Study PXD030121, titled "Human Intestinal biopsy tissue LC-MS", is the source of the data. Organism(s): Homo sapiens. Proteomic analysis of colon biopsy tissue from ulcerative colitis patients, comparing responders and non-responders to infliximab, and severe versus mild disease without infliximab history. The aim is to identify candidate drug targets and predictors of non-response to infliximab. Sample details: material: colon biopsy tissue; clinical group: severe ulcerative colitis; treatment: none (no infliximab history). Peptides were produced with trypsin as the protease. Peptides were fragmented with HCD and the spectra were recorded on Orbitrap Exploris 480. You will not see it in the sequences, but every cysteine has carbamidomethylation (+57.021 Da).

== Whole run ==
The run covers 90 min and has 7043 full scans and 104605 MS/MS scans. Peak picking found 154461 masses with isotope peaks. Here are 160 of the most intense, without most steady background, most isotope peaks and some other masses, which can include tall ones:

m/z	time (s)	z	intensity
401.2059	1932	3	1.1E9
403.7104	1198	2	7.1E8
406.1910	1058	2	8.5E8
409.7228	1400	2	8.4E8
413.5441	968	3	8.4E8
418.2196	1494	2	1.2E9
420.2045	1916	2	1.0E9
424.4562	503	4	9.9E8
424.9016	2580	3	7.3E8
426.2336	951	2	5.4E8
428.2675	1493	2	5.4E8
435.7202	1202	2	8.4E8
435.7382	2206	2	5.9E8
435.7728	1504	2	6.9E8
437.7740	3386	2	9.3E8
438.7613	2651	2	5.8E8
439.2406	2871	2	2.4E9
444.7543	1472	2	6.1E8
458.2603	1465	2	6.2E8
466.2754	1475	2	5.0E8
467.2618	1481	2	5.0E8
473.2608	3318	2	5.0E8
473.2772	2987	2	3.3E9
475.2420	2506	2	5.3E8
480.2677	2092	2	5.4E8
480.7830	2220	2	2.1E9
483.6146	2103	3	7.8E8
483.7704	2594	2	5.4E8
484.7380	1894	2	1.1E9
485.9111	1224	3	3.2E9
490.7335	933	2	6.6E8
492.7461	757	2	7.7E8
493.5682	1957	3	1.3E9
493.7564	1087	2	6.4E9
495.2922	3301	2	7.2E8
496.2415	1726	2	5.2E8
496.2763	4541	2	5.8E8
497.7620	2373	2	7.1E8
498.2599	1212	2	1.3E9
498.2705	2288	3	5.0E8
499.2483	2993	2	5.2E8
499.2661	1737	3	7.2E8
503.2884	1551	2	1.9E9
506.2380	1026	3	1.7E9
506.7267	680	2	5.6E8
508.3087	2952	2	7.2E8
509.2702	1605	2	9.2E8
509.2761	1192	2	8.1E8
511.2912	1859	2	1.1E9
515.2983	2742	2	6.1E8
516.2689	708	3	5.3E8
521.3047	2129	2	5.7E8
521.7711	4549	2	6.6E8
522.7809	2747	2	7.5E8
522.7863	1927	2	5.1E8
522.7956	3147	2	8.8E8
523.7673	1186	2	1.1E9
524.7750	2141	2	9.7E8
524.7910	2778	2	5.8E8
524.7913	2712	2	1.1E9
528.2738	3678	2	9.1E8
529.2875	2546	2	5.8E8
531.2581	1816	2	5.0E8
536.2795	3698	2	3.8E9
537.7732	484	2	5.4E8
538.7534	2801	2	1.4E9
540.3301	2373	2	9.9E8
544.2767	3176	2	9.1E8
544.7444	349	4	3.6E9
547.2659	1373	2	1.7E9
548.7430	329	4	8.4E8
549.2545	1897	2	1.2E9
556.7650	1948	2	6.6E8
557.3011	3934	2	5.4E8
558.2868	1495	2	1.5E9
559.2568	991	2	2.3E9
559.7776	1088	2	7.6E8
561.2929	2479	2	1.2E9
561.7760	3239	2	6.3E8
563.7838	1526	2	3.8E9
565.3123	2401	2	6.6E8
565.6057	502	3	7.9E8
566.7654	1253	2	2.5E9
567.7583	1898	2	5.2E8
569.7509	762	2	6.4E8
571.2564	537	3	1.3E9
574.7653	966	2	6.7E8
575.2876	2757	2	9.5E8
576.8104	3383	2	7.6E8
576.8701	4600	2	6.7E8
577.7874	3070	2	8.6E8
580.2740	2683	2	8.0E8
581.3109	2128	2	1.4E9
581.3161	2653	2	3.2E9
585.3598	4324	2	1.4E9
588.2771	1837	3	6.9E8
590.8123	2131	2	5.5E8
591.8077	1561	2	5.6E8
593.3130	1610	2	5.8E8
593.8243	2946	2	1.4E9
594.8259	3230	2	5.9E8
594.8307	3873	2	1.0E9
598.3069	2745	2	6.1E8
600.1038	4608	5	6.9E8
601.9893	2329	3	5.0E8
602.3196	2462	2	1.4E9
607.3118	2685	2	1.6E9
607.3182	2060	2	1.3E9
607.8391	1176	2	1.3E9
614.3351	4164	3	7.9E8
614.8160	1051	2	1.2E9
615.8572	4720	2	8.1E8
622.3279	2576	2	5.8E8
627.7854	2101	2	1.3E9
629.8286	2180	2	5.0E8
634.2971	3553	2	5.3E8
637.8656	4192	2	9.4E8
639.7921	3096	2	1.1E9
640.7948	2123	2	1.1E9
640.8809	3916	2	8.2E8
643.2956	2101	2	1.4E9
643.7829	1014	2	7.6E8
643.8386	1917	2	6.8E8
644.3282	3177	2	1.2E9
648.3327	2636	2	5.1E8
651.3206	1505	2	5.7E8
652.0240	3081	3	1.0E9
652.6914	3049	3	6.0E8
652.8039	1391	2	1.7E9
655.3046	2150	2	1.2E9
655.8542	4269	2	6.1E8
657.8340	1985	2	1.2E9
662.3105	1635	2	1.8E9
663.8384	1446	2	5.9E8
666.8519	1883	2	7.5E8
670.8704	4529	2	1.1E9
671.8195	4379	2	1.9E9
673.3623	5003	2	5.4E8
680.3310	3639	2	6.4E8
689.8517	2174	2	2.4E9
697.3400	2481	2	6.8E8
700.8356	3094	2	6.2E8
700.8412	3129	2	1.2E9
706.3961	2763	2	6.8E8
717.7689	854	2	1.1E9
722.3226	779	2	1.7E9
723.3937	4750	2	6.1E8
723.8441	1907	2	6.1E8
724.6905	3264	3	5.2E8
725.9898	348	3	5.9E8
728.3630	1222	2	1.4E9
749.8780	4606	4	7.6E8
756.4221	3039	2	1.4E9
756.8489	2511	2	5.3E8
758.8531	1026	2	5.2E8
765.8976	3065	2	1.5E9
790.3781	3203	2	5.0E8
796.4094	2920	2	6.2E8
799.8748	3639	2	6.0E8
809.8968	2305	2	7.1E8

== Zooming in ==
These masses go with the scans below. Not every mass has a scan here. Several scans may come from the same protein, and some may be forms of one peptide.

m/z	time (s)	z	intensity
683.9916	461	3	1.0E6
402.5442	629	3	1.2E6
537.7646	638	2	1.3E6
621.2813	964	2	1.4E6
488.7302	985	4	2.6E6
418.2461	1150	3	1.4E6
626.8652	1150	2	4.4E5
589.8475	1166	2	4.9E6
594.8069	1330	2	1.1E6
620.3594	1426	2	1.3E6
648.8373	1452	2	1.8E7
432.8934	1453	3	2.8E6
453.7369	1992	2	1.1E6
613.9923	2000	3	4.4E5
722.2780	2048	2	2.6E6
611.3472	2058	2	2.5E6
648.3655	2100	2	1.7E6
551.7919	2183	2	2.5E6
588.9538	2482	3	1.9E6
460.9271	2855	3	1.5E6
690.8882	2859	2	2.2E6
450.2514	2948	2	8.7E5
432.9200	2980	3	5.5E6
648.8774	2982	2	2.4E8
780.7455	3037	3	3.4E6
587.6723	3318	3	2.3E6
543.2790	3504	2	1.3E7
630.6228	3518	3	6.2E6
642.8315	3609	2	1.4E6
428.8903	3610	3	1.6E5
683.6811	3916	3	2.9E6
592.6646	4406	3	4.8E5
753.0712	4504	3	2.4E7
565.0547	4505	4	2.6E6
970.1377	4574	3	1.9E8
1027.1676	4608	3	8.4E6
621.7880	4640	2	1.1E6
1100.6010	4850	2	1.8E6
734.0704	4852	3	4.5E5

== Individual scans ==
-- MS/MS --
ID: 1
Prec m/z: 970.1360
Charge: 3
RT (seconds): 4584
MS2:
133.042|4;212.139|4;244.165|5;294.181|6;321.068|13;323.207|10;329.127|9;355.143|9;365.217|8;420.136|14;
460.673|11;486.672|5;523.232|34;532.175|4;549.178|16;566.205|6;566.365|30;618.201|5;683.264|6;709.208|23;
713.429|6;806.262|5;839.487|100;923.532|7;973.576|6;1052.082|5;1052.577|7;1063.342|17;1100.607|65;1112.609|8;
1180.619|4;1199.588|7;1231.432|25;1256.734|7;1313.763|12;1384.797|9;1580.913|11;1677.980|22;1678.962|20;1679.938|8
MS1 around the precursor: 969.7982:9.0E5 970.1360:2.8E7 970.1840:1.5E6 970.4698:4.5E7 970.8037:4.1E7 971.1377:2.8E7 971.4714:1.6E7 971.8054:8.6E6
Fragment assignments: {"244.165": "y2+ +PK", "566.365": "y5+ +PPK", "713.429": "y6+ +F", "973.576": "y8+ +FL", "1256.734": "y11+ +PSV", "1313.763": "y12+ +G", "1384.797": "y13+ +A", "1580.913": "y15+ +PV", "1677.980": "y16+ +P", "839.487": "y16++", "923.532": "y18++ +PA", "1052.082": "y20++ +PC", "1100.607": "y21++ +P", "1180.619": "y22++ +C", "321.068": "b2+ +CC", "420.136": "b3+ +V", "549.178": "b4+ +E", "709.208": "b5+ +C", "806.262": "b6+ +P", "1063.342": "b8+ +PC", "1231.432": "b10+ +PA", "133.042": "a1+", "294.181": "int PPV", "323.207": "int PPK", "329.127": "int CPA", "355.143": "int CPP", "365.217": "int APPV", "523.232": "int PPCPA", "1052.577": "y20++ isotope"}
Rank 1: CCVECPPCPAPPVAGPSVFLFPPKPK, probability 99%

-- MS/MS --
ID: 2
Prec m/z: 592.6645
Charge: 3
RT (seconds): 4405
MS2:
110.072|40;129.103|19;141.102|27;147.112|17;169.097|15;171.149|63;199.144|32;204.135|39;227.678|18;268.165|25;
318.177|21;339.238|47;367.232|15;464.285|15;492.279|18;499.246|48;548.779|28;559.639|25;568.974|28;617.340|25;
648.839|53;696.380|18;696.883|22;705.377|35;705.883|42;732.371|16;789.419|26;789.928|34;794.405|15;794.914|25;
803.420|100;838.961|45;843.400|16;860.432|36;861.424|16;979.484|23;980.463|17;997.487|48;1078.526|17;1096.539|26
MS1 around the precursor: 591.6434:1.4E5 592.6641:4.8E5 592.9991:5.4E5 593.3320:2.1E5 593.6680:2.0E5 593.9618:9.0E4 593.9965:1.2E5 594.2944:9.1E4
Fragment assignments: {"147.112": "y1+ +K", "204.135": "y2+ +G", "318.177": "y3+ +N", "617.340": "y5+ +WL", "732.371": "y6+ +D", "860.432": "y7+ +Q", "997.487": "y8+ +H", "499.246": "y8++", "1096.539": "y9+ +V", "548.779": "y9++", "648.839": "y11++ +TV", "705.377": "y12++ +L", "789.419": "y14++ +S(-18.01)V", "838.961": "y15++ +V", "559.639": "y15+++", "199.144": "b2+ +VV", "268.165": "b3+ +S(-18.01)", "367.232": "b4+ +V", "129.103": "y1-H2O+", "843.400": "y7-NH3+", "979.484": "y8-H2O+", "980.463": "y8-NH3+", "1078.526": "y9-H2O+", "696.380": "y12-H2O++", "171.149": "a2+", "339.238": "a4+", "141.102": "int VS(-18.01)-CO", "169.097": "int VS(-18.01)", "110.072": "imm. H", "696.883": "y12-H2O++ isotope", "705.883": "y12++ isotope"}
Rank 1: VVS(-18.01)VLTVVHQDWLNGK, probability 85%

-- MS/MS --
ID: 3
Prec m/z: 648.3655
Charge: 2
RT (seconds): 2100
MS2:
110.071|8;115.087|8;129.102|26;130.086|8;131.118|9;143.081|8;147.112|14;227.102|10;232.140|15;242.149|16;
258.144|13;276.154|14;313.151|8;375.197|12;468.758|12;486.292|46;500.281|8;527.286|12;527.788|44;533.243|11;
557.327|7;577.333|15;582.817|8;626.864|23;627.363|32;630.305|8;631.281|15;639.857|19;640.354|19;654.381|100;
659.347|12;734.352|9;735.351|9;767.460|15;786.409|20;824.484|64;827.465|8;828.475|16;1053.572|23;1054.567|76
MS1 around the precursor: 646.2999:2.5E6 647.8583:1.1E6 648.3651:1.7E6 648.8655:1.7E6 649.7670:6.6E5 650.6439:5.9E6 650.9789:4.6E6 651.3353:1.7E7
Fragment assignments: {"147.112": "y1+ +K", "276.154": "y2+ +E", "486.292": "y4+ +PI", "557.327": "y5+ +A", "654.381": "y6+ +P", "767.460": "y7+ +L", "824.484": "y8+ +G", "577.333": "y11++ +SNK", "143.081": "b1+ +(+43.01)-V", "129.102": "y1-H2O+", "130.086": "y1-NH3+", "258.144": "y2-H2O+", "115.087": "a1+", "639.857": "p-NH3++", "640.354": "p-NH3++ isotope"}
Rank 1: (+43.01)-VSNKGLPAPIEK, probability 55%; VSNK(+43.01)GLPAPIEK, probability 35%
The site of the modification is ambiguous.

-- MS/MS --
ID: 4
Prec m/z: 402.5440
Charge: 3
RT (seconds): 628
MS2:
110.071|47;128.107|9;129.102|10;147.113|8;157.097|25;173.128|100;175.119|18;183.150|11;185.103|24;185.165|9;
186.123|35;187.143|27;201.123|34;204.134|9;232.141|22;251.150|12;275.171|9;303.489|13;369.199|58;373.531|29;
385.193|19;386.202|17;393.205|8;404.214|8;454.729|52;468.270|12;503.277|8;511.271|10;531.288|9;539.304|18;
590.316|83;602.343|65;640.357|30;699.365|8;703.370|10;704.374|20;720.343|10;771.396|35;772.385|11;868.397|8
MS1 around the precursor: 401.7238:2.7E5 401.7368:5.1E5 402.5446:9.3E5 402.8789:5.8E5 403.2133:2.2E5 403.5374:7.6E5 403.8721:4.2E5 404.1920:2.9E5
Fragment assignments: {"175.119": "y1+ +R", "232.141": "y2+ +G", "369.199": "y3+ +H", "185.103": "y3++", "468.270": "y4+ +V", "539.304": "y5+ +A", "640.357": "y6+ +T", "771.396": "y7+ +M", "386.202": "y7++", "454.729": "y8++ +H", "303.489": "y8+++", "511.271": "y9++ +L", "720.343": "b7-H2O+", "157.097": "a2+", "110.071": "imm. H"}
Rank 1: SPLHMTAVHGR, probability 99%

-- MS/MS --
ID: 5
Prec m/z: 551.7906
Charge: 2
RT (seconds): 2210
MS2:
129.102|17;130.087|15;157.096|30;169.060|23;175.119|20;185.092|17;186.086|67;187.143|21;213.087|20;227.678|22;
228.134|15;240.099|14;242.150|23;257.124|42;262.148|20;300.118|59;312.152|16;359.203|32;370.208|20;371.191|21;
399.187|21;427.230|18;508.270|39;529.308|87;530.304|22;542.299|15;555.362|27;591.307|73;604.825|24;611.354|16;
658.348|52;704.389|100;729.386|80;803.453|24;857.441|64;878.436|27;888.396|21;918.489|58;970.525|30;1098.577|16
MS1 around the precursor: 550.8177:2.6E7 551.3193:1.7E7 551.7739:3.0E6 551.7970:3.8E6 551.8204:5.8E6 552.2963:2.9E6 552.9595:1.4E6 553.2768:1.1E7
Fragment assignments: {"175.119": "y1+ +R", "262.148": "y2+ +S", "591.307": "y5+ +SLE", "704.389": "y6+ +L", "803.453": "y7+ +V", "918.489": "y8+ +D", "508.270": "y9++ +P", "185.092": "b2+ +SP", "300.118": "b3+ +D", "399.187": "b4+ +V", "157.096": "a2+", "371.191": "a4+", "312.152": "int PDV"}
Rank 1: SPDVLSLESR, probability 99%
Probably co-isolated: GQAAVQQLQAEGLSPR (3+), giving b2+ 186.086, b3+ 257.124, y3+ 359.203, b5+ 427.230, y5+ 529.308, y6+ 658.348, y7+ 729.386, y8+ 857.441, y9+ 970.525

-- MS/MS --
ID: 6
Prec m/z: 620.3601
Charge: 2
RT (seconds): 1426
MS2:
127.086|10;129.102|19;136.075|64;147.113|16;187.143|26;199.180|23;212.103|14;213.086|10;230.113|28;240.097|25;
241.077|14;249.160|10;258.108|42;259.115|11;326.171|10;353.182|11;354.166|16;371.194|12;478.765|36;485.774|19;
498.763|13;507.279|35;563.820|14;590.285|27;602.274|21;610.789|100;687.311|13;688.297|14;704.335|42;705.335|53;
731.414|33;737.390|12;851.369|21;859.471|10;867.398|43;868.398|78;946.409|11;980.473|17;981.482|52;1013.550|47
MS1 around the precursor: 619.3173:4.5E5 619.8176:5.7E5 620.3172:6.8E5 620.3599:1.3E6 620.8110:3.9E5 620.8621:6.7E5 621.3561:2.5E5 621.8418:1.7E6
Fragment assignments: {"731.414": "y6+", "859.471": "y7+ +Q", "478.765": "y8++ +P", "1013.550": "y9+ +G", "507.279": "y9++", "563.820": "y10++ +L", "498.763": "y9-NH3++", "199.180": "a2+"}
Rank 1: ILGPQGNTIK(+43.01)R, probability 75%

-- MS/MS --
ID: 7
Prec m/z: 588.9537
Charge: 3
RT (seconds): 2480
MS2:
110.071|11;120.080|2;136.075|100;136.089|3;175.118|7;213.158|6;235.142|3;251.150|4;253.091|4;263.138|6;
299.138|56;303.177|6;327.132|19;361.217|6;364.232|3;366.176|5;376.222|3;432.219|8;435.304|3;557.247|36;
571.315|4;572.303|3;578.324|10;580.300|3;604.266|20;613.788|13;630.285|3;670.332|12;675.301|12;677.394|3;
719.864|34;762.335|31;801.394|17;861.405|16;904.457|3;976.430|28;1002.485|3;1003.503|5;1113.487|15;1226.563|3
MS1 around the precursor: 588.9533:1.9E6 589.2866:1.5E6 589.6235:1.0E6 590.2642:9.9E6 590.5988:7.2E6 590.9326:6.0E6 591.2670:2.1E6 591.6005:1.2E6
Fragment assignments: {"175.118": "y1+ +R", "303.177": "y2+ +Q", "432.219": "y3+ +E", "604.266": "y5+ +GD", "675.301": "y6+ +A", "762.335": "y7+ +S", "861.405": "y8+ +V", "976.430": "y9+ +D", "1113.487": "y10+ +H", "557.247": "y10++", "1226.563": "y11+ +L", "613.788": "y11++", "670.332": "y12++ +L", "719.864": "y13++ +V", "801.394": "y14++ +Y", "327.132": "b2+ +YY", "904.457": "b7+", "299.138": "a2+", "213.158": "int VL", "235.142": "int YV-CO", "251.150": "int LH", "253.091": "int HD", "263.138": "int YV", "364.232": "int LLH", "366.176": "int LHD", "376.222": "int YVL", "110.071": "imm. H", "136.075": "imm. Y"}
Rank 1: YYVLLHDVSAGDEQR, probability 99%

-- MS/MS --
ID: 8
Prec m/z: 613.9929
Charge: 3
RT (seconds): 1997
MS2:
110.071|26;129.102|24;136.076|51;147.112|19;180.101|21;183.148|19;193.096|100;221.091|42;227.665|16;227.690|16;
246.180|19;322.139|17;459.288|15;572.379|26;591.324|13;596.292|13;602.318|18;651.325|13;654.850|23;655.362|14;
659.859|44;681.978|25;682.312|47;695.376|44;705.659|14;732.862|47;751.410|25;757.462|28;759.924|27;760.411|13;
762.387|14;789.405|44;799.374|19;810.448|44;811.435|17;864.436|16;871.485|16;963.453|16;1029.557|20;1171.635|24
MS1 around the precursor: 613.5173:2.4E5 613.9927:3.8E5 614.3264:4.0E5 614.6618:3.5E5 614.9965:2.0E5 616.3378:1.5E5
Fragment assignments: {"147.112": "y1+ +K", "246.180": "y2+ +V", "459.288": "y4+ +NV", "572.379": "y5+ +I", "757.462": "y7+ +GQ", "871.485": "y8+ +N", "1029.557": "y10+ +AS", "1171.635": "y12+ +AA", "654.850": "y13++ +H", "759.924": "y15++ +PL", "810.448": "y16++ +T", "221.091": "b2+ +GY", "322.139": "b3+ +T", "129.102": "y1-H2O+", "751.410": "y15-NH3++", "651.325": "b6-H2O+", "864.436": "b9-H2O+", "193.096": "a2+", "110.071": "imm. H", "136.076": "imm. Y"}
Rank 1: GYTPLHAAASNGQINVVK, probability 99%

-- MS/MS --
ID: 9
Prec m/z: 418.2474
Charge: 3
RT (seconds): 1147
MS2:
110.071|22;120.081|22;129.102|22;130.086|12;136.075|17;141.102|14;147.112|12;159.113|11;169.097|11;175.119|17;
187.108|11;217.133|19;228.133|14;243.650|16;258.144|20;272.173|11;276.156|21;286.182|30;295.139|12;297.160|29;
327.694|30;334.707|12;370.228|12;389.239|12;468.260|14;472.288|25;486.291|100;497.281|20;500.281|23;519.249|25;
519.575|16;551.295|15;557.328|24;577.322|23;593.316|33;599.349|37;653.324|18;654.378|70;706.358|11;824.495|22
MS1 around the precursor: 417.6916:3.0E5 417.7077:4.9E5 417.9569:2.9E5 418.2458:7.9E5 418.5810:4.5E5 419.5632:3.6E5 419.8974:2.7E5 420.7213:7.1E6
Fragment assignments: {"147.112": "y1+ +K", "276.156": "y2+ +E", "389.239": "y3+ +I", "486.291": "y4+ +P", "243.650": "y4++", "557.328": "y5+ +A", "654.378": "y6+ +P", "327.694": "y6++", "824.495": "y8+ +GL", "187.108": "b2+ +VS", "599.349": "b6+", "129.102": "y1-H2O+", "130.086": "y1-NH3+", "258.144": "y2-H2O+", "169.097": "b2-H2O+", "468.260": "b5-H2O+", "159.113": "a2+"}
Rank 1: VSNKGLPAPIEK, probability 99%

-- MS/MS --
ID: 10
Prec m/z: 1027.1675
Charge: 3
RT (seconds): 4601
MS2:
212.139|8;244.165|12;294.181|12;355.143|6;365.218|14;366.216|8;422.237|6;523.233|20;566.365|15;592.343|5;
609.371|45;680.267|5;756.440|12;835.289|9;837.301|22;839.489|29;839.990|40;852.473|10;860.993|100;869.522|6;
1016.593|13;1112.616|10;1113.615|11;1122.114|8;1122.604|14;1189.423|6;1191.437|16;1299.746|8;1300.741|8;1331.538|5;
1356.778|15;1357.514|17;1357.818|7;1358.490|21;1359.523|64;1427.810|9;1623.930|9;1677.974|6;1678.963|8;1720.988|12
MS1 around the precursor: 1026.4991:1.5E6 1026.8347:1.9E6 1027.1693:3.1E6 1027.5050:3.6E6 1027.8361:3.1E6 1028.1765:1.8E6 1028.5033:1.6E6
Fragment assignments: {"244.165": "y2+ +PK", "609.371": "y5+ +PPK(+43.01)", "756.440": "y6+ +F", "869.522": "y7+ +L", "1016.593": "y8+ +F", "1299.746": "y11+ +PSV", "1356.778": "y12+ +G", "1427.810": "y13+ +A", "1623.930": "y15+ +PV", "1720.988": "y16+ +P", "860.993": "y16++", "1122.114": "y21++", "837.301": "b6+", "1191.437": "b9+ +PPC", "1359.523": "b11+ +PA", "680.267": "b11++", "592.343": "y5-NH3+", "852.473": "y16-NH3++", "1331.538": "a11+", "294.181": "int PPV", "355.143": "int CPP", "365.218": "int APPV", "366.216": "int PPK(+43.01)", "422.237": "int PPVAG", "523.233": "int PPCPA", "1300.741": "y11+ isotope"}
Rank 1: KCCVECPPCPAPPVAGPSVFLFPPK(+43.01)PK, probability 40%

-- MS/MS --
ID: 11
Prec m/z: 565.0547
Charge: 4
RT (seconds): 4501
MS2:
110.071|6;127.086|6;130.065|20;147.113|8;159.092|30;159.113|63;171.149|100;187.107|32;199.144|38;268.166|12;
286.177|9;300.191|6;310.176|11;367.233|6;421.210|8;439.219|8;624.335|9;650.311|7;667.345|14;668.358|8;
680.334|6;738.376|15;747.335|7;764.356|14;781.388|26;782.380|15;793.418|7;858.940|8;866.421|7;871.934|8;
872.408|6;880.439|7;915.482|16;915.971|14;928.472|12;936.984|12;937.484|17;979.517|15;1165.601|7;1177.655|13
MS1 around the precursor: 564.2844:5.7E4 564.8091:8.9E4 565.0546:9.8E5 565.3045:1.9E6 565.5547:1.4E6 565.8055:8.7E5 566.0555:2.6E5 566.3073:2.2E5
Fragment assignments: {"147.113": "y1+ +K", "310.176": "y2+ +Y", "439.219": "y3+ +E", "667.345": "y5+ +GK(+43.01)", "781.388": "y6+ +N", "880.439": "y14++", "936.984": "y15++ +L", "199.144": "b2+ +VV", "286.177": "b3+ +S", "1177.655": "b11+", "421.210": "y3-H2O+", "650.311": "y5-NH3+", "764.356": "y6-NH3+", "871.934": "y14-NH3++", "928.472": "y15-NH3++", "268.166": "b3-H2O+", "367.233": "b4-H2O+", "171.149": "a2+", "159.113": "int VS-CO", "187.107": "int VS", "300.191": "int SVL", "110.071": "imm. H", "159.092": "imm. W", "937.484": "y15++ isotope"}
Rank 1: VVSVLTVVHQDWLNGK(+43.01)EYK, probability 90%

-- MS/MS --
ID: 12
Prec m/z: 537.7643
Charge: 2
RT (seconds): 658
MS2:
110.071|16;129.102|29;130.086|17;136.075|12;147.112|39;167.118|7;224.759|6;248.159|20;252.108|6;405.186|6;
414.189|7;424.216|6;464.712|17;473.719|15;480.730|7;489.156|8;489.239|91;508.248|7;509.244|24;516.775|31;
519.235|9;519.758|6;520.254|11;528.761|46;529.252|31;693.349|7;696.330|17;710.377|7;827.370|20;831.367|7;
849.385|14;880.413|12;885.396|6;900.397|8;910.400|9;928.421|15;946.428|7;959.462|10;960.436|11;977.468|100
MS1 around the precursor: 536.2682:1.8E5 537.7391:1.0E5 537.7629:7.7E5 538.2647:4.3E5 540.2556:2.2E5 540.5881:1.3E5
Fragment assignments: {"147.112": "y1+ +K", "248.159": "y2+ +T", "508.248": "y4+ +EM", "880.413": "y7+ +SRE", "977.468": "y8+ +P", "489.239": "y8++", "696.330": "b6+", "827.370": "b7+ +M", "414.189": "b7++", "928.421": "b8+ +T", "464.712": "b8++", "129.102": "y1-H2O+", "130.086": "y1-NH3+", "959.462": "y8-H2O+", "960.436": "y8-NH3+", "480.730": "y8-NH3++", "405.186": "b7-H2O++", "910.400": "b8-H2O+", "167.118": "a2+", "528.761": "p-H2O++", "529.252": "p-NH3++"}
Rank 1: PPSREEMTK, probability 99%

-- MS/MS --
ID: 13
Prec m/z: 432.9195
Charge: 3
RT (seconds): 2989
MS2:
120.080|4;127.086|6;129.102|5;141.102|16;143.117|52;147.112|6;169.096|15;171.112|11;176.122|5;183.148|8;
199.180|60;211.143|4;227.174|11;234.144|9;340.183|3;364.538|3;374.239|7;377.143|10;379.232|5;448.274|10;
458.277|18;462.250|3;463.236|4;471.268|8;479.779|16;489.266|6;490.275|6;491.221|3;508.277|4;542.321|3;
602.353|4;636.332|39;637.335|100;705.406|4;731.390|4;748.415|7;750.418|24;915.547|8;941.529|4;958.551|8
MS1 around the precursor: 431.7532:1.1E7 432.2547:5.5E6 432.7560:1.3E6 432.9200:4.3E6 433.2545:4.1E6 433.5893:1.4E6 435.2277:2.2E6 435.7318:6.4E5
Fragment assignments: {"147.112": "y1+ +K", "234.144": "y2+ +S", "448.274": "y4+ +TI", "748.415": "y6+ +EK(+43.01)", "958.551": "y8+ +PI", "479.779": "y8++", "171.112": "b2+ +GL", "129.102": "y1-H2O+", "602.353": "y5-NH3+", "731.390": "y6-NH3+", "941.529": "y8-NH3+", "471.268": "y8-NH3++", "143.117": "a2+", "340.183": "int PIE", "379.232": "int LPAP", "508.277": "int PAPIE"}
Rank 1: GLPAPIEK(+43.01)TISK, probability 85%

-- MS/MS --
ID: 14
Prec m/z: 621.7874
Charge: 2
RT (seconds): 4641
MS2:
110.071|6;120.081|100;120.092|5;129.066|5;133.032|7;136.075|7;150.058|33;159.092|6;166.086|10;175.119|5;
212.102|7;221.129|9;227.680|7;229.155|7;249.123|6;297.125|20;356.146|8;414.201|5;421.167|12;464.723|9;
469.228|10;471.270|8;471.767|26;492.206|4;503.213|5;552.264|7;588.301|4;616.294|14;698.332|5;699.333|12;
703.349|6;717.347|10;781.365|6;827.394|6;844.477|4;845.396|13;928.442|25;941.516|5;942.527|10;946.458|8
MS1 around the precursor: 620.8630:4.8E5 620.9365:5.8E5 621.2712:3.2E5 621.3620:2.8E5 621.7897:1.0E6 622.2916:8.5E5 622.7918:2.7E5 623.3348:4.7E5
Fragment assignments: {"150.058": "y1+ +M", "297.125": "y2+ +F", "503.213": "b4+", "616.294": "b5+ +L", "717.347": "b6+ +T", "845.396": "b7+ +Q", "946.458": "b8+ +T", "699.333": "b6-H2O+", "827.394": "b7-H2O+", "928.442": "b8-H2O+", "588.301": "a5+", "221.129": "int TF-CO", "249.123": "int TF", "356.146": "int PEE", "469.228": "int PEEL", "698.332": "int PEELTQ", "120.081": "imm. F"}
Rank 1: FPEELTQTFM, probability 99%

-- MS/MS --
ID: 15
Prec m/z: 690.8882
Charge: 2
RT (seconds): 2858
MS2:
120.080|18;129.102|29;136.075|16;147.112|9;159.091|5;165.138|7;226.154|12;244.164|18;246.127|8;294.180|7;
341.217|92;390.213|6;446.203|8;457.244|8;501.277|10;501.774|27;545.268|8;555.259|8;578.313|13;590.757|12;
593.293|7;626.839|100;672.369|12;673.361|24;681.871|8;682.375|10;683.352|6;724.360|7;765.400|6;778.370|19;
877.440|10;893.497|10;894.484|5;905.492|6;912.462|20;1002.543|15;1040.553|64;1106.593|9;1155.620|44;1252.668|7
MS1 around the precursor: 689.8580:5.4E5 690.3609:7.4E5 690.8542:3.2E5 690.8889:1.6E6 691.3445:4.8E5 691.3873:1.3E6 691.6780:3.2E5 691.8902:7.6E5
Fragment assignments: {"147.112": "y1+ +K", "244.164": "y2+ +P", "341.217": "y3+ +P", "1155.620": "y10+", "578.313": "y10++", "1252.668": "y11+ +P", "626.839": "y11++", "226.154": "b2+ +KP", "683.352": "b6+", "1040.553": "b9+ +PLF", "129.102": "y1-H2O+", "682.375": "p-NH3++", "555.259": "int PPCSL", "120.080": "imm. F"}
Rank 1: KPPCSLPLFPPK, probability 99%

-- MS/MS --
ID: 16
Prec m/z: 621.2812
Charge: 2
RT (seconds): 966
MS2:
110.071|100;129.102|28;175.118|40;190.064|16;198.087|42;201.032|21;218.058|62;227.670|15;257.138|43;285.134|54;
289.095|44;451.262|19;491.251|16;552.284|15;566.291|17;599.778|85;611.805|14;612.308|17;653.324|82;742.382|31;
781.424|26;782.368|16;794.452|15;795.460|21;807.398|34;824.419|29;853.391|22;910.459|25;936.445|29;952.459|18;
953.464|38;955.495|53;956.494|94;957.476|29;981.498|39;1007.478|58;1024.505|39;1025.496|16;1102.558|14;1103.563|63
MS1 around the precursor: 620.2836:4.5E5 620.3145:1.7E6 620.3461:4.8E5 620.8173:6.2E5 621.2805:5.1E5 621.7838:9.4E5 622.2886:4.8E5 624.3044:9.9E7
Fragment assignments: {"175.118": "y1+ +R", "451.262": "y3+ +YI", "566.291": "y4+ +D", "653.324": "y5+ +S", "824.419": "y6+ +K(+43.01)", "953.464": "y7+ +E", "1024.505": "y8+ +A", "218.058": "b2+ +GC", "289.095": "b3+ +A", "807.398": "y6-NH3+", "936.445": "y7-NH3+", "1007.478": "y8-NH3+", "190.064": "a2+"}
Rank 1: GCAEK(+43.01)SDYIR, probability 90%

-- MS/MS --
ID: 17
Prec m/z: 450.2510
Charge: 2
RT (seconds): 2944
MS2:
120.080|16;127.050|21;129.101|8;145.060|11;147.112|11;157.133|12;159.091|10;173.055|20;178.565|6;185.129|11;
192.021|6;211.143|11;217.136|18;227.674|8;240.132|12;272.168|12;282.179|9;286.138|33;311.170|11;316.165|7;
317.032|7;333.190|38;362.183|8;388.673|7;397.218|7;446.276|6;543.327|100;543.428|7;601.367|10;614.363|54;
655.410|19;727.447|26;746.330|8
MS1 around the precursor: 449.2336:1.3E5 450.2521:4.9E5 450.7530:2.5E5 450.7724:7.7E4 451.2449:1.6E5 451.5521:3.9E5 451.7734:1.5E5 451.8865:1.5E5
Fragment assignments: {"147.112": "y1+ +K", "333.190": "y2+ +W", "446.276": "y3+ +L", "543.327": "y4+ +P", "272.168": "y4++", "614.363": "y5+ +A", "727.447": "y6+ +L", "173.055": "b2+ +GD", "286.138": "b3+ +L", "129.101": "y1-H2O+", "316.165": "y2-NH3+", "145.060": "a2+", "157.133": "int LA-CO", "185.129": "int LA", "211.143": "int PL", "282.179": "int LAP", "159.091": "imm. W"}
Rank 1: GDLAPLWK, probability 99%

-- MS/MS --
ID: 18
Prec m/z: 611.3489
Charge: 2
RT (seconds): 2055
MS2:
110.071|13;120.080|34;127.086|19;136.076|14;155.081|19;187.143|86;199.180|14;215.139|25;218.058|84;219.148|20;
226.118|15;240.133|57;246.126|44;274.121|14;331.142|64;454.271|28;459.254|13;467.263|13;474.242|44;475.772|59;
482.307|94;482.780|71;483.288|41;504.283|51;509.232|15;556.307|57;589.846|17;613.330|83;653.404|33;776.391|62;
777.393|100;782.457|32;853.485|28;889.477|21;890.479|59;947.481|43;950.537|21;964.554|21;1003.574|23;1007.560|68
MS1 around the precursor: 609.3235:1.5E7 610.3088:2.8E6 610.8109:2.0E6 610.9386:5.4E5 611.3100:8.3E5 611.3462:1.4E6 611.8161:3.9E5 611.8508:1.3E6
Fragment assignments: {"482.307": "y4+", "653.404": "y5+ +K(+43.01)", "782.457": "y6+ +E", "853.485": "y7+ +A", "950.537": "y8+ +P", "475.772": "y8++", "1007.560": "y9+ +G", "504.283": "y9++", "215.139": "b2+ +TL", "467.263": "y8-NH3++", "187.143": "a2+", "226.118": "int GPA"}
Rank 1: TLGPAEK(+43.01)PPLR, probability 90%

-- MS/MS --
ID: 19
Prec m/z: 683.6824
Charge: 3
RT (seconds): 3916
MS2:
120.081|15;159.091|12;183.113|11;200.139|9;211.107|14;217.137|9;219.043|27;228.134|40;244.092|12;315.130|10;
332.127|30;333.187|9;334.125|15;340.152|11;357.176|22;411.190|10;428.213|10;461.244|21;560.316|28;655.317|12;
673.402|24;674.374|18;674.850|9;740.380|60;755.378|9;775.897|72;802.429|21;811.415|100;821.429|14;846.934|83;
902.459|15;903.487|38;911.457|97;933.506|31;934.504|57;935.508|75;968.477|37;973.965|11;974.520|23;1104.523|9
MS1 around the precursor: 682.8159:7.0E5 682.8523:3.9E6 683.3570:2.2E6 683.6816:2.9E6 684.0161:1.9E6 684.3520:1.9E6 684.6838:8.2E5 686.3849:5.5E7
Fragment assignments: no ion series assigned
Rank 1: no reliable match

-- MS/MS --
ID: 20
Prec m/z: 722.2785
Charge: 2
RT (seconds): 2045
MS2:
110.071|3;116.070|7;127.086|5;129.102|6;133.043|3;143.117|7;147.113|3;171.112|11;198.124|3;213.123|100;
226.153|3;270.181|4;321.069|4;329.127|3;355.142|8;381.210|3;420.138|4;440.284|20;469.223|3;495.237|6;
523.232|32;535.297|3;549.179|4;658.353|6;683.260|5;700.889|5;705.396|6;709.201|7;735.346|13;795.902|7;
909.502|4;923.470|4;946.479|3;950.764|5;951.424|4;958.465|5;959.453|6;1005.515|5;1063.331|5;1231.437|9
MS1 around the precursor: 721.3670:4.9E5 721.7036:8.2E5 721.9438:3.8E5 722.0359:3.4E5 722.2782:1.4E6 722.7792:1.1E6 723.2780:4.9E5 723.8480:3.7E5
Relative to scan 1, this peptide measures about 1464.84 Da lighter. The peaks in common include that scan's b2+, b3+, b4+, b5+, b8+ and b10+. Shifted by that mass: that scan's y15+ to 116.070 (y1+ here).
Fragment assignments: {"116.070": "y1+ +P", "213.123": "y2+ +P", "381.210": "y4+ +PA", "735.346": "y7+ +PPC", "321.069": "b2+ +CC", "420.138": "b3+ +V", "549.179": "b4+ +E", "709.201": "b5+ +C", "1063.331": "b8+ +PPC", "1231.437": "b10+ +PA", "133.043": "a1+", "329.127": "int CPA", "355.142": "int CPP", "523.232": "int PPCPA"}
Rank 1: CCVECPPCPAPP, probability 99%

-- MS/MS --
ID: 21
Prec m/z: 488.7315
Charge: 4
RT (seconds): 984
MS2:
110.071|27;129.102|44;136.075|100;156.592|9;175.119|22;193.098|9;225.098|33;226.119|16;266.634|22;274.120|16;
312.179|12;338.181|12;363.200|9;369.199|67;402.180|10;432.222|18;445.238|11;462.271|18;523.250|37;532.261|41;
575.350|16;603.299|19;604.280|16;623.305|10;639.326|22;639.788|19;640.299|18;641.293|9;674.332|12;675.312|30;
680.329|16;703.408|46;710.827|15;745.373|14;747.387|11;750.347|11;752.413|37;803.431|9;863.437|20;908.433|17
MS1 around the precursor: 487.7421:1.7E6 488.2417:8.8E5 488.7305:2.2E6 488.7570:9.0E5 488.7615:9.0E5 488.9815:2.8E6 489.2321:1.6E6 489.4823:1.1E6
Fragment assignments: {"175.119": "y1+ +R", "312.179": "y2+ +H", "156.592": "y2++", "369.199": "y3+ +G", "532.261": "y4+ +Y", "266.634": "y4++", "603.299": "y5+ +A", "674.332": "y6+ +A", "745.373": "y7+ +A", "908.433": "y8+ +Y", "523.250": "y9++ +H", "623.305": "y11++ +SI", "680.329": "y12++ +N", "639.788": "b11++", "675.312": "b12++ +A", "710.827": "b13++ +A", "226.119": "b2-H2O+", "338.181": "int SIH", "110.071": "imm. H", "136.075": "imm. Y"}
Rank 1: DKEGYNSIHYAAAYGHR, probability 98%

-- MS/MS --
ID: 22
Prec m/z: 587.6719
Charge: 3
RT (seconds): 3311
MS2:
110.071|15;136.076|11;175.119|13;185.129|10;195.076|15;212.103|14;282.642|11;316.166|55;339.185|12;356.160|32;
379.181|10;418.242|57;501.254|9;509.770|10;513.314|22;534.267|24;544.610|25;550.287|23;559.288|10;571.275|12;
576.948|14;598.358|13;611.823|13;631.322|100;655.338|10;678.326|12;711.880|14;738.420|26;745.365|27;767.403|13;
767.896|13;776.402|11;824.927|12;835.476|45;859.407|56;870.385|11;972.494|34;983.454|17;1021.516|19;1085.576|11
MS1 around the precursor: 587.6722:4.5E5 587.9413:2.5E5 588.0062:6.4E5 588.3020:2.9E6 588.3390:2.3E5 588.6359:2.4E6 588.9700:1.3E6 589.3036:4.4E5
Fragment assignments: {"175.119": "y1+ +R", "513.314": "y5+", "738.420": "y7+ +PQ", "835.476": "y8+ +P", "418.242": "y8++", "185.129": "b2+ +IA", "598.358": "b6+"}
Rank 1: IAVSNIVTQPPQPGAIR, probability 90%
Probably co-isolated: NPEISHLLNNPDIMR (3+), giving b2+ 212.103, y4+ 534.267, y5+ 631.322, y6+ 745.365, y7+ 859.407, y8+ 972.494, y9+ 1085.576

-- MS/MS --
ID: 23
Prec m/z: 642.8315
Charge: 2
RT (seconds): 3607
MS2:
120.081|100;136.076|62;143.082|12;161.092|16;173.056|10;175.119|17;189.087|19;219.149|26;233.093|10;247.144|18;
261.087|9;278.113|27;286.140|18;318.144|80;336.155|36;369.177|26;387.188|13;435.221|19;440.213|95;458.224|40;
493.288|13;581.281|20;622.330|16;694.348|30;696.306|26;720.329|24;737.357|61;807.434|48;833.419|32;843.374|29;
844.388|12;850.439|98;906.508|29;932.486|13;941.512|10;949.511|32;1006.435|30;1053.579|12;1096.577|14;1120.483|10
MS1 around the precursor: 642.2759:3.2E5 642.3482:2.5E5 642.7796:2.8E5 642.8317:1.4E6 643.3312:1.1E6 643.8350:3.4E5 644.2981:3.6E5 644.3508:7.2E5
Fragment assignments: {"175.119": "y1+ +R", "493.288": "y3+ +FK(+43.01)", "622.330": "y4+ +E", "737.357": "y5+ +D", "850.439": "y6+ +L", "949.511": "y7+ +V", "1096.577": "y8+ +F", "189.087": "b2+ +ST", "336.155": "b3+ +F", "435.221": "b4+ +V", "720.329": "y5-NH3+", "833.419": "y6-NH3+", "932.486": "y7-NH3+", "318.144": "b3-H2O+", "161.092": "a2+", "219.149": "int FV-CO", "247.144": "int FV", "120.081": "imm. F"}
Rank 1: STFVLDEFK(+43.01)R, probability 90%

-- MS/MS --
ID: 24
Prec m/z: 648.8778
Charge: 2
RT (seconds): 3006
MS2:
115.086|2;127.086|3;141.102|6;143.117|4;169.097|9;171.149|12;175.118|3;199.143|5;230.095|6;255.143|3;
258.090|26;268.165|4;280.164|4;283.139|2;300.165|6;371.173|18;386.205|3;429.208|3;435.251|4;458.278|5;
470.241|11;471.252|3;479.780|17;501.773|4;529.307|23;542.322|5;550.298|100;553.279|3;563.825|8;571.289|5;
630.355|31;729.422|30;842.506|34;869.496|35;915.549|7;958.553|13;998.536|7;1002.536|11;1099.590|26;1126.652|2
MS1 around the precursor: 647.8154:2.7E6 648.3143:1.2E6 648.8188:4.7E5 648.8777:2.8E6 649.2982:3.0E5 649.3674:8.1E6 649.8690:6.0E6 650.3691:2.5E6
Fragment assignments: {"958.553": "y8+", "479.780": "y8++", "1126.652": "y10+ +PA", "563.825": "y10++", "268.165": "b3+ +GLP", "143.117": "a2+"}
Rank 1: GLPAPIEKTISK(+43.01), probability 25%; GLPAPIEK(+43.01)TISK, probability 15%
The site of the modification is ambiguous.

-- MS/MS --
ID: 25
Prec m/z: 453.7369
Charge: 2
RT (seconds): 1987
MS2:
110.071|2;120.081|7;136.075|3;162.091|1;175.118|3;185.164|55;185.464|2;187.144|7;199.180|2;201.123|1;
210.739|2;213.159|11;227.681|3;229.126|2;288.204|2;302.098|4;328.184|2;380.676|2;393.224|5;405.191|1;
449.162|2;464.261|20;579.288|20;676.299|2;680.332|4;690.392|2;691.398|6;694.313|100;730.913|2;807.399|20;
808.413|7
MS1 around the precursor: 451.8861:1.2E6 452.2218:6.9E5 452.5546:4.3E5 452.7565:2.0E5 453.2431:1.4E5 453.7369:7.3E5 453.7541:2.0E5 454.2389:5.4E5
Fragment assignments: {"175.118": "y1+ +R", "579.288": "y4+ +M(+15.99)EK", "694.313": "y5+ +D", "807.399": "y6+ +L", "213.159": "b2+ +VL", "328.184": "b3+ +D", "676.299": "y5-H2O+", "185.164": "a2+"}
Rank 1: VLDM(+15.99)EKR, probability 95%

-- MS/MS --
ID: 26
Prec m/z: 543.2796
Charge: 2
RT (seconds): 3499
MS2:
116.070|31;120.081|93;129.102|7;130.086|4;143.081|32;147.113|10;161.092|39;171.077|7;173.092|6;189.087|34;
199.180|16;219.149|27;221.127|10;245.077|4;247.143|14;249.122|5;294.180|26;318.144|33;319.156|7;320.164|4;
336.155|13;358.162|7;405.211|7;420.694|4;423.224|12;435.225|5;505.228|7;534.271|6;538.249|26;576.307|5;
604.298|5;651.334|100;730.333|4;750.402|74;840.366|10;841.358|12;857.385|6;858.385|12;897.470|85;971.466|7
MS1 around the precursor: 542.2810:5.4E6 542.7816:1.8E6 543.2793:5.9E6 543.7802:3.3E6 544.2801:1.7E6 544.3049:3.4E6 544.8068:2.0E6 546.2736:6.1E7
Relative to scan 23, the neutral mass is about 199.10 Da lighter. The peaks in common include scan 23's b2+, b3+ and b4+. Moved by the same mass: that scan's y3+ to 294.180 (y2+ here), y4+ to 423.224 (y3+ here), y5+ to 538.249 (y4+ here), y6+ to 651.334 (y5+ here), y7+ to 750.402 (y6+ here).
Fragment assignments: {"147.113": "y1+ +K", "294.180": "y2+ +F", "423.224": "y3+ +E", "538.249": "y4+ +D", "651.334": "y5+ +L", "750.402": "y6+ +V", "897.470": "y7+ +F", "189.087": "b2+ +ST", "336.155": "b3+ +F", "435.225": "b4+ +V", "129.102": "y1-H2O+", "130.086": "y1-NH3+", "405.211": "y3-H2O+", "171.077": "b2-H2O+", "318.144": "b3-H2O+", "161.092": "a2+", "534.271": "p-H2O++", "219.149": "int FV-CO", "221.127": "int TF-CO", "245.077": "int DE", "247.143": "int FV", "249.122": "int TF", "358.162": "int LDE", "505.228": "int LDEF", "120.081": "imm. F"}
Rank 1: STFVLDEFK, probability 99%

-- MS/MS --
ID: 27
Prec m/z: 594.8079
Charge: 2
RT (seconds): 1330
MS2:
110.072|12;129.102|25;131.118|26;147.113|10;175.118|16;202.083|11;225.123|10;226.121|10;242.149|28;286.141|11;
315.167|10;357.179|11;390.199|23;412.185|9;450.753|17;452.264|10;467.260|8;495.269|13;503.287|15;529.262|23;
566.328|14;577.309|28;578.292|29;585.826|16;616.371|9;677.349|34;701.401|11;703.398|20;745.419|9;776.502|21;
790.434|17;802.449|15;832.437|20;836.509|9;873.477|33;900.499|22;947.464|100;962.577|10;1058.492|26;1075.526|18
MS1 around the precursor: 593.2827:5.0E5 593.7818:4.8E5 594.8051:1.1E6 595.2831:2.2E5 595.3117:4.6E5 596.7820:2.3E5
Fragment assignments: {"147.113": "y1+ +K", "390.199": "y3+ +NE", "503.287": "y4+ +I", "616.371": "y5+ +L", "703.398": "y6+ +S", "832.437": "y7+ +E", "947.464": "y8+ +D", "1075.526": "y9+ +Q", "242.149": "b2+ +IQ", "357.179": "b3+ +D", "129.102": "y1-H2O+", "1058.492": "y9-NH3+", "529.262": "y9-H2O++", "225.123": "b2-NH3+"}
Rank 1: IQDESLINEK, probability 99%

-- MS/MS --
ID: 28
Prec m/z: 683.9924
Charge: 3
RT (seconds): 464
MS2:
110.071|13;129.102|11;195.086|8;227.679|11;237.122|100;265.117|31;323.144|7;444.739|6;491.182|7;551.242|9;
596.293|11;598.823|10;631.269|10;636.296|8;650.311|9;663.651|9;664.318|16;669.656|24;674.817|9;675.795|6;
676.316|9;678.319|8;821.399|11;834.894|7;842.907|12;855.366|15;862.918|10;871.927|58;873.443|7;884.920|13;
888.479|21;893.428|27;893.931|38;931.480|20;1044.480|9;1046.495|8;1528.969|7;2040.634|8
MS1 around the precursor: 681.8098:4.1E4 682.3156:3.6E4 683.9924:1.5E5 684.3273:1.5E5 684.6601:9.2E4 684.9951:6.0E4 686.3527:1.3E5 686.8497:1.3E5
Fragment assignments: {"888.479": "y8+", "444.739": "y8++", "598.823": "y10++ +HK(+43.01)", "842.907": "y14++", "893.428": "y15++ +T", "650.311": "y16+++ +Y", "265.117": "b2+ +TY", "129.102": "y1-H2O+", "884.920": "y15-NH3++", "237.122": "a2+", "678.319": "p-NH3+++", "110.071": "imm. H", "893.931": "y15++ isotope"}
Rank 1: TYTCNVDHK(+43.01)PSNTKVDK, probability 30%; TYTCNVDHKPSNTK(+43.01)VDK, probability 5%
The site of the modification is ambiguous.

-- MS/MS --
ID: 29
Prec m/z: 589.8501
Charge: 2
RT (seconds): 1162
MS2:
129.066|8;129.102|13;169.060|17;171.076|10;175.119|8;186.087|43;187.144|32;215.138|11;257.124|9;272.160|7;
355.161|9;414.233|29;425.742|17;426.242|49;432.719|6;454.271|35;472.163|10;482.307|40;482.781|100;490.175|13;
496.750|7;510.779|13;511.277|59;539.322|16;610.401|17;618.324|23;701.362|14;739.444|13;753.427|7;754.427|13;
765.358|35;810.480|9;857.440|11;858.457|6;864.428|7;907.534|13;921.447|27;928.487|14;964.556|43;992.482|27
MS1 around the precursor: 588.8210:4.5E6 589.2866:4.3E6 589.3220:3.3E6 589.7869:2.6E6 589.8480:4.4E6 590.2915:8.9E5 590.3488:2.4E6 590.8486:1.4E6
Relative to scan 18, the neutral mass is about 43.00 Da lighter. The peaks in common include scan 18's b2+ and y4+. Moved by the same mass, divided by the ion's charge: scan 18's y5+ to 610.401, y6+ to 739.444, y7+ to 810.480, y8+ to 907.534, y8++ to 454.271.
Fragment assignments: {"175.119": "y1+ +R", "482.307": "y4+ +PPL", "610.401": "y5+ +K", "739.444": "y6+ +E", "810.480": "y7+ +A", "907.534": "y8+ +P", "454.271": "y8++", "964.556": "y9+ +G", "482.781": "y9++", "539.322": "y10++ +L", "215.138": "b2+ +TL", "272.160": "b3+ +G", "187.144": "a2+", "355.161": "int GPAE"}
Rank 1: TLGPAEKPPLR, probability 99%

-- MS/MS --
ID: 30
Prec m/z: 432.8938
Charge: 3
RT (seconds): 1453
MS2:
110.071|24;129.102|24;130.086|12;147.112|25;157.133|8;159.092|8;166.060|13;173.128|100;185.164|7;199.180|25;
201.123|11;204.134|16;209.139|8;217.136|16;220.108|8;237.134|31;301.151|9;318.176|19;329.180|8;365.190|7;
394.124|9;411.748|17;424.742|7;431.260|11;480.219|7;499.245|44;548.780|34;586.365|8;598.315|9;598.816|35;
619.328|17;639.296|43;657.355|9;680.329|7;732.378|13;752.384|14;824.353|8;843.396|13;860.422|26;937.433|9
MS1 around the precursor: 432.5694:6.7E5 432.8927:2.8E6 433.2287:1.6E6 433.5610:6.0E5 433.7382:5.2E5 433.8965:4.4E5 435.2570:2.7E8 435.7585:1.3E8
Compared with scan 2, the neutral mass is about 479.31 Da lighter. Recurring here: that scan's y1+, y2+, y3+, y7+, y8++ and y9++.
Fragment assignments: {"147.112": "y1+ +K", "204.134": "y2+ +G", "318.176": "y3+ +N", "431.260": "y4+ +L", "860.422": "y7+ +QDW", "499.245": "y8++ +H", "548.780": "y9++ +V", "598.315": "y10++ +V", "201.123": "b2+ +TV", "680.329": "b6+", "129.102": "y1-H2O+", "130.086": "y1-NH3+", "301.151": "y3-NH3+", "843.396": "y7-NH3+", "173.128": "a2+", "209.139": "int VH-CO", "237.134": "int VH", "365.190": "int VHQ", "480.219": "int VHQD", "110.071": "imm. H", "159.092": "imm. W"}
Rank 1: TVVHQDWLNGK, probability 99%

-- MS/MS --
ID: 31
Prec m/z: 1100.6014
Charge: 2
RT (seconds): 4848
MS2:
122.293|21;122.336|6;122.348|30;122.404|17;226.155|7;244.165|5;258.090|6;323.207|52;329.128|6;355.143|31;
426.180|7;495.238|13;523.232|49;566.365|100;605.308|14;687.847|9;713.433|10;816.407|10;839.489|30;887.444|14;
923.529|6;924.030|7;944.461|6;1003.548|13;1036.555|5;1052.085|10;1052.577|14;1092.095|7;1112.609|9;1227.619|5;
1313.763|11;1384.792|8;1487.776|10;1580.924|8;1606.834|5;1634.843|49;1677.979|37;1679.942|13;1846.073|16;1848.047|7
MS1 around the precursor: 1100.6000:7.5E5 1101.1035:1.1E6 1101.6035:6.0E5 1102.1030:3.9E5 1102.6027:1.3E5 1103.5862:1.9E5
Compared with scan 1, the neutral mass is about 708.20 Da lighter. The peaks in common include that scan's y6+, y12+, y13+, y15+, y16+, y16++, y18++ and y20++. Shifted by that mass: that scan's b8+ to 355.143 (b3+ here), b10+ to 523.232 (b5+ here).
Fragment assignments: {"244.165": "y2+ +PK", "566.365": "y5+ +PPK", "713.433": "y6+ +F", "1313.763": "y12+", "1384.792": "y13+ +A", "1580.924": "y15+ +PV", "1677.979": "y16+ +P", "839.489": "y16++", "1846.073": "y18+ +PA", "923.529": "y18++", "1003.548": "y19++ +C", "1052.085": "y20++ +P", "355.143": "b3+ +PPC", "523.232": "b5+ +PA", "816.407": "b8+ +PPV", "887.444": "b9+ +A", "944.461": "b10+ +G", "1227.619": "b13+ +PSV", "1487.776": "b15+ +FL", "1634.843": "b16+ +F", "226.155": "y2-H2O+", "495.238": "a5+", "1606.834": "a16+", "1092.095": "p-NH3++", "258.090": "int PC", "323.207": "int PPK", "329.128": "int CPA", "426.180": "int PCPA", "924.030": "y18++ isotope", "1052.577": "y20++ isotope"}
Rank 1: PPCPAPPVAGPSVFLFPPKPK, probability 99%

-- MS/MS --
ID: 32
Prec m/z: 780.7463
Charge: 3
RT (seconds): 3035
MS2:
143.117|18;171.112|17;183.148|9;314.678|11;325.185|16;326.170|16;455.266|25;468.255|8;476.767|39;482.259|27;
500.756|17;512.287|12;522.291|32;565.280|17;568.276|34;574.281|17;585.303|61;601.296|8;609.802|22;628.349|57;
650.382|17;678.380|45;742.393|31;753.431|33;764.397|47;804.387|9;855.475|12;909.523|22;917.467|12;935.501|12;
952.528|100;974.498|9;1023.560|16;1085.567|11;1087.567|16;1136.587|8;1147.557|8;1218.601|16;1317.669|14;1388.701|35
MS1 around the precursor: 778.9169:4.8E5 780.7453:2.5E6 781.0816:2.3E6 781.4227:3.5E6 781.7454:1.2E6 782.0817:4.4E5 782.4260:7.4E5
Fragment assignments: no ion series assigned
Rank 1: no confident match

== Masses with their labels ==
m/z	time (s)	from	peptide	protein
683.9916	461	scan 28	TYTCNVDHK(+43.01)PSNTKVDK (only a guess)	IGHG2 (or a close relative), if the peptide is right
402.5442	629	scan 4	SPLHMTAVHGR	ANKRD44
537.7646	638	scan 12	PPSREEMTK	IGHG2 (or a close relative)
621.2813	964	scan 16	GCAEK(+43.01)SDYIR	MANF
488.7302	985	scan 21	DKEGYNSIHYAAAYGHR	ANKRD44
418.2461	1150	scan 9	VSNKGLPAPIEK	IGHG2
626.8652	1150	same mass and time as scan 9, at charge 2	VSNKGLPAPIEK	IGHG2
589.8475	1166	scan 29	TLGPAEKPPLR	RCSD1
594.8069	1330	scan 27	IQDESLINEK	ANKRD44
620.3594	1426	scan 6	ILGPQGNTIK(+43.01)R (uncertain)	KHDRBS1, if the peptide is right
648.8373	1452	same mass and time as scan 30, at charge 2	TVVHQDWLNGK	IGHG2
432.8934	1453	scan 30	TVVHQDWLNGK	IGHG2
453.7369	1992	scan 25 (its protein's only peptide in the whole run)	VLDM(+15.99)EKR	EVI5L (rests on one peptide)
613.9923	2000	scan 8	GYTPLHAAASNGQINVVK	ANKRD44
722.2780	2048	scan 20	CCVECPPCPAPP	IGHG2
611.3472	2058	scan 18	TLGPAEK(+43.01)PPLR	RCSD1
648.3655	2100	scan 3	(+43.01)-VSNKGLPAPIEK (site uncertain)	IGHG2
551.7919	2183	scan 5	SPDVLSLESR	CEP135
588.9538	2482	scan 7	YYVLLHDVSAGDEQR	TRAPPC8
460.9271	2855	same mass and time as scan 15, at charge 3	KPPCSLPLFPPK	RCSD1
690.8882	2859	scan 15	KPPCSLPLFPPK	RCSD1
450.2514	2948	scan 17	GDLAPLWK	UPF1
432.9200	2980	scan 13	GLPAPIEK(+43.01)TISK	IGHG2
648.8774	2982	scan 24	GLPAPIEKTISK(+43.01) (only a guess)	IGHG2, if the peptide is right
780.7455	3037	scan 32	unlabelled	-
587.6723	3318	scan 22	IAVSNIVTQPPQPGAIR	TRAPPC8
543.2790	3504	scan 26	STFVLDEFK	EEF1G
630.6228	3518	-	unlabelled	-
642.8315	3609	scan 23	STFVLDEFK(+43.01)R	EEF1G
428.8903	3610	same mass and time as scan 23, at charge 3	STFVLDEFK(+43.01)R	EEF1G
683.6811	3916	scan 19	unlabelled	-
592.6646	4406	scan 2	VVS(-18.01)VLTVVHQDWLNGK	IGHG2
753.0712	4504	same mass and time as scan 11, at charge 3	VVSVLTVVHQDWLNGK(+43.01)EYK	IGHG2
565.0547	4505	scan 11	VVSVLTVVHQDWLNGK(+43.01)EYK	IGHG2
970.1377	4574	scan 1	CCVECPPCPAPPVAGPSVFLFPPKPK	IGHG2
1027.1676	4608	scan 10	KCCVECPPCPAPPVAGPSVFLFPPK(+43.01)PK (only a guess)	IGHG2, if the peptide is right
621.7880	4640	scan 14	FPEELTQTFM	EEF1G
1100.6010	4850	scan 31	PPCPAPPVAGPSVFLFPPKPK	IGHG2
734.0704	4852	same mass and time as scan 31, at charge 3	PPCPAPPVAGPSVFLFPPKPK	IGHG2

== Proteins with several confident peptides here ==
- Scans 1, 2, 3, 9, 11, 12, 13, 20, 30 and 31: 9 peptides of Immunoglobulin heavy constant gamma 2 (IGHG2, P01859). These scans cover residues 102-127, 181-199, 202-217 and 231-239 of its 395 residues. 1 of the peptides could also come from a close relative. Scans 10, 24 and 28 may belong here too.
- Scans 4, 8, 21 and 27: 4 peptides of Serine/threonine-protein phosphatase 6 regulatory ankyrin repeat subunit B (ANKRD44, Q8N8A2). These scans cover residues 206-223, 308-318, 529-545 and 929-938 of its 993 residues.
- Scans 7 and 22: 2 peptides of Trafficking protein particle complex subunit 8 (TRAPPC8, Q9Y2L5). These scans cover residues 70-86 and 192-206 of its 1435 residues.
- Scans 14, 23 and 26: 3 peptides of Elongation factor 1-gamma (EEF1G, P26641). These scans cover residues 286-295 and 328-337 of its 437 residues.
- Scans 15, 18 and 29: 2 peptides of CapZ-interacting protein (RCSD1, Q6JBY9). These scans cover residues 46-57 and 230-240 of its 416 residues.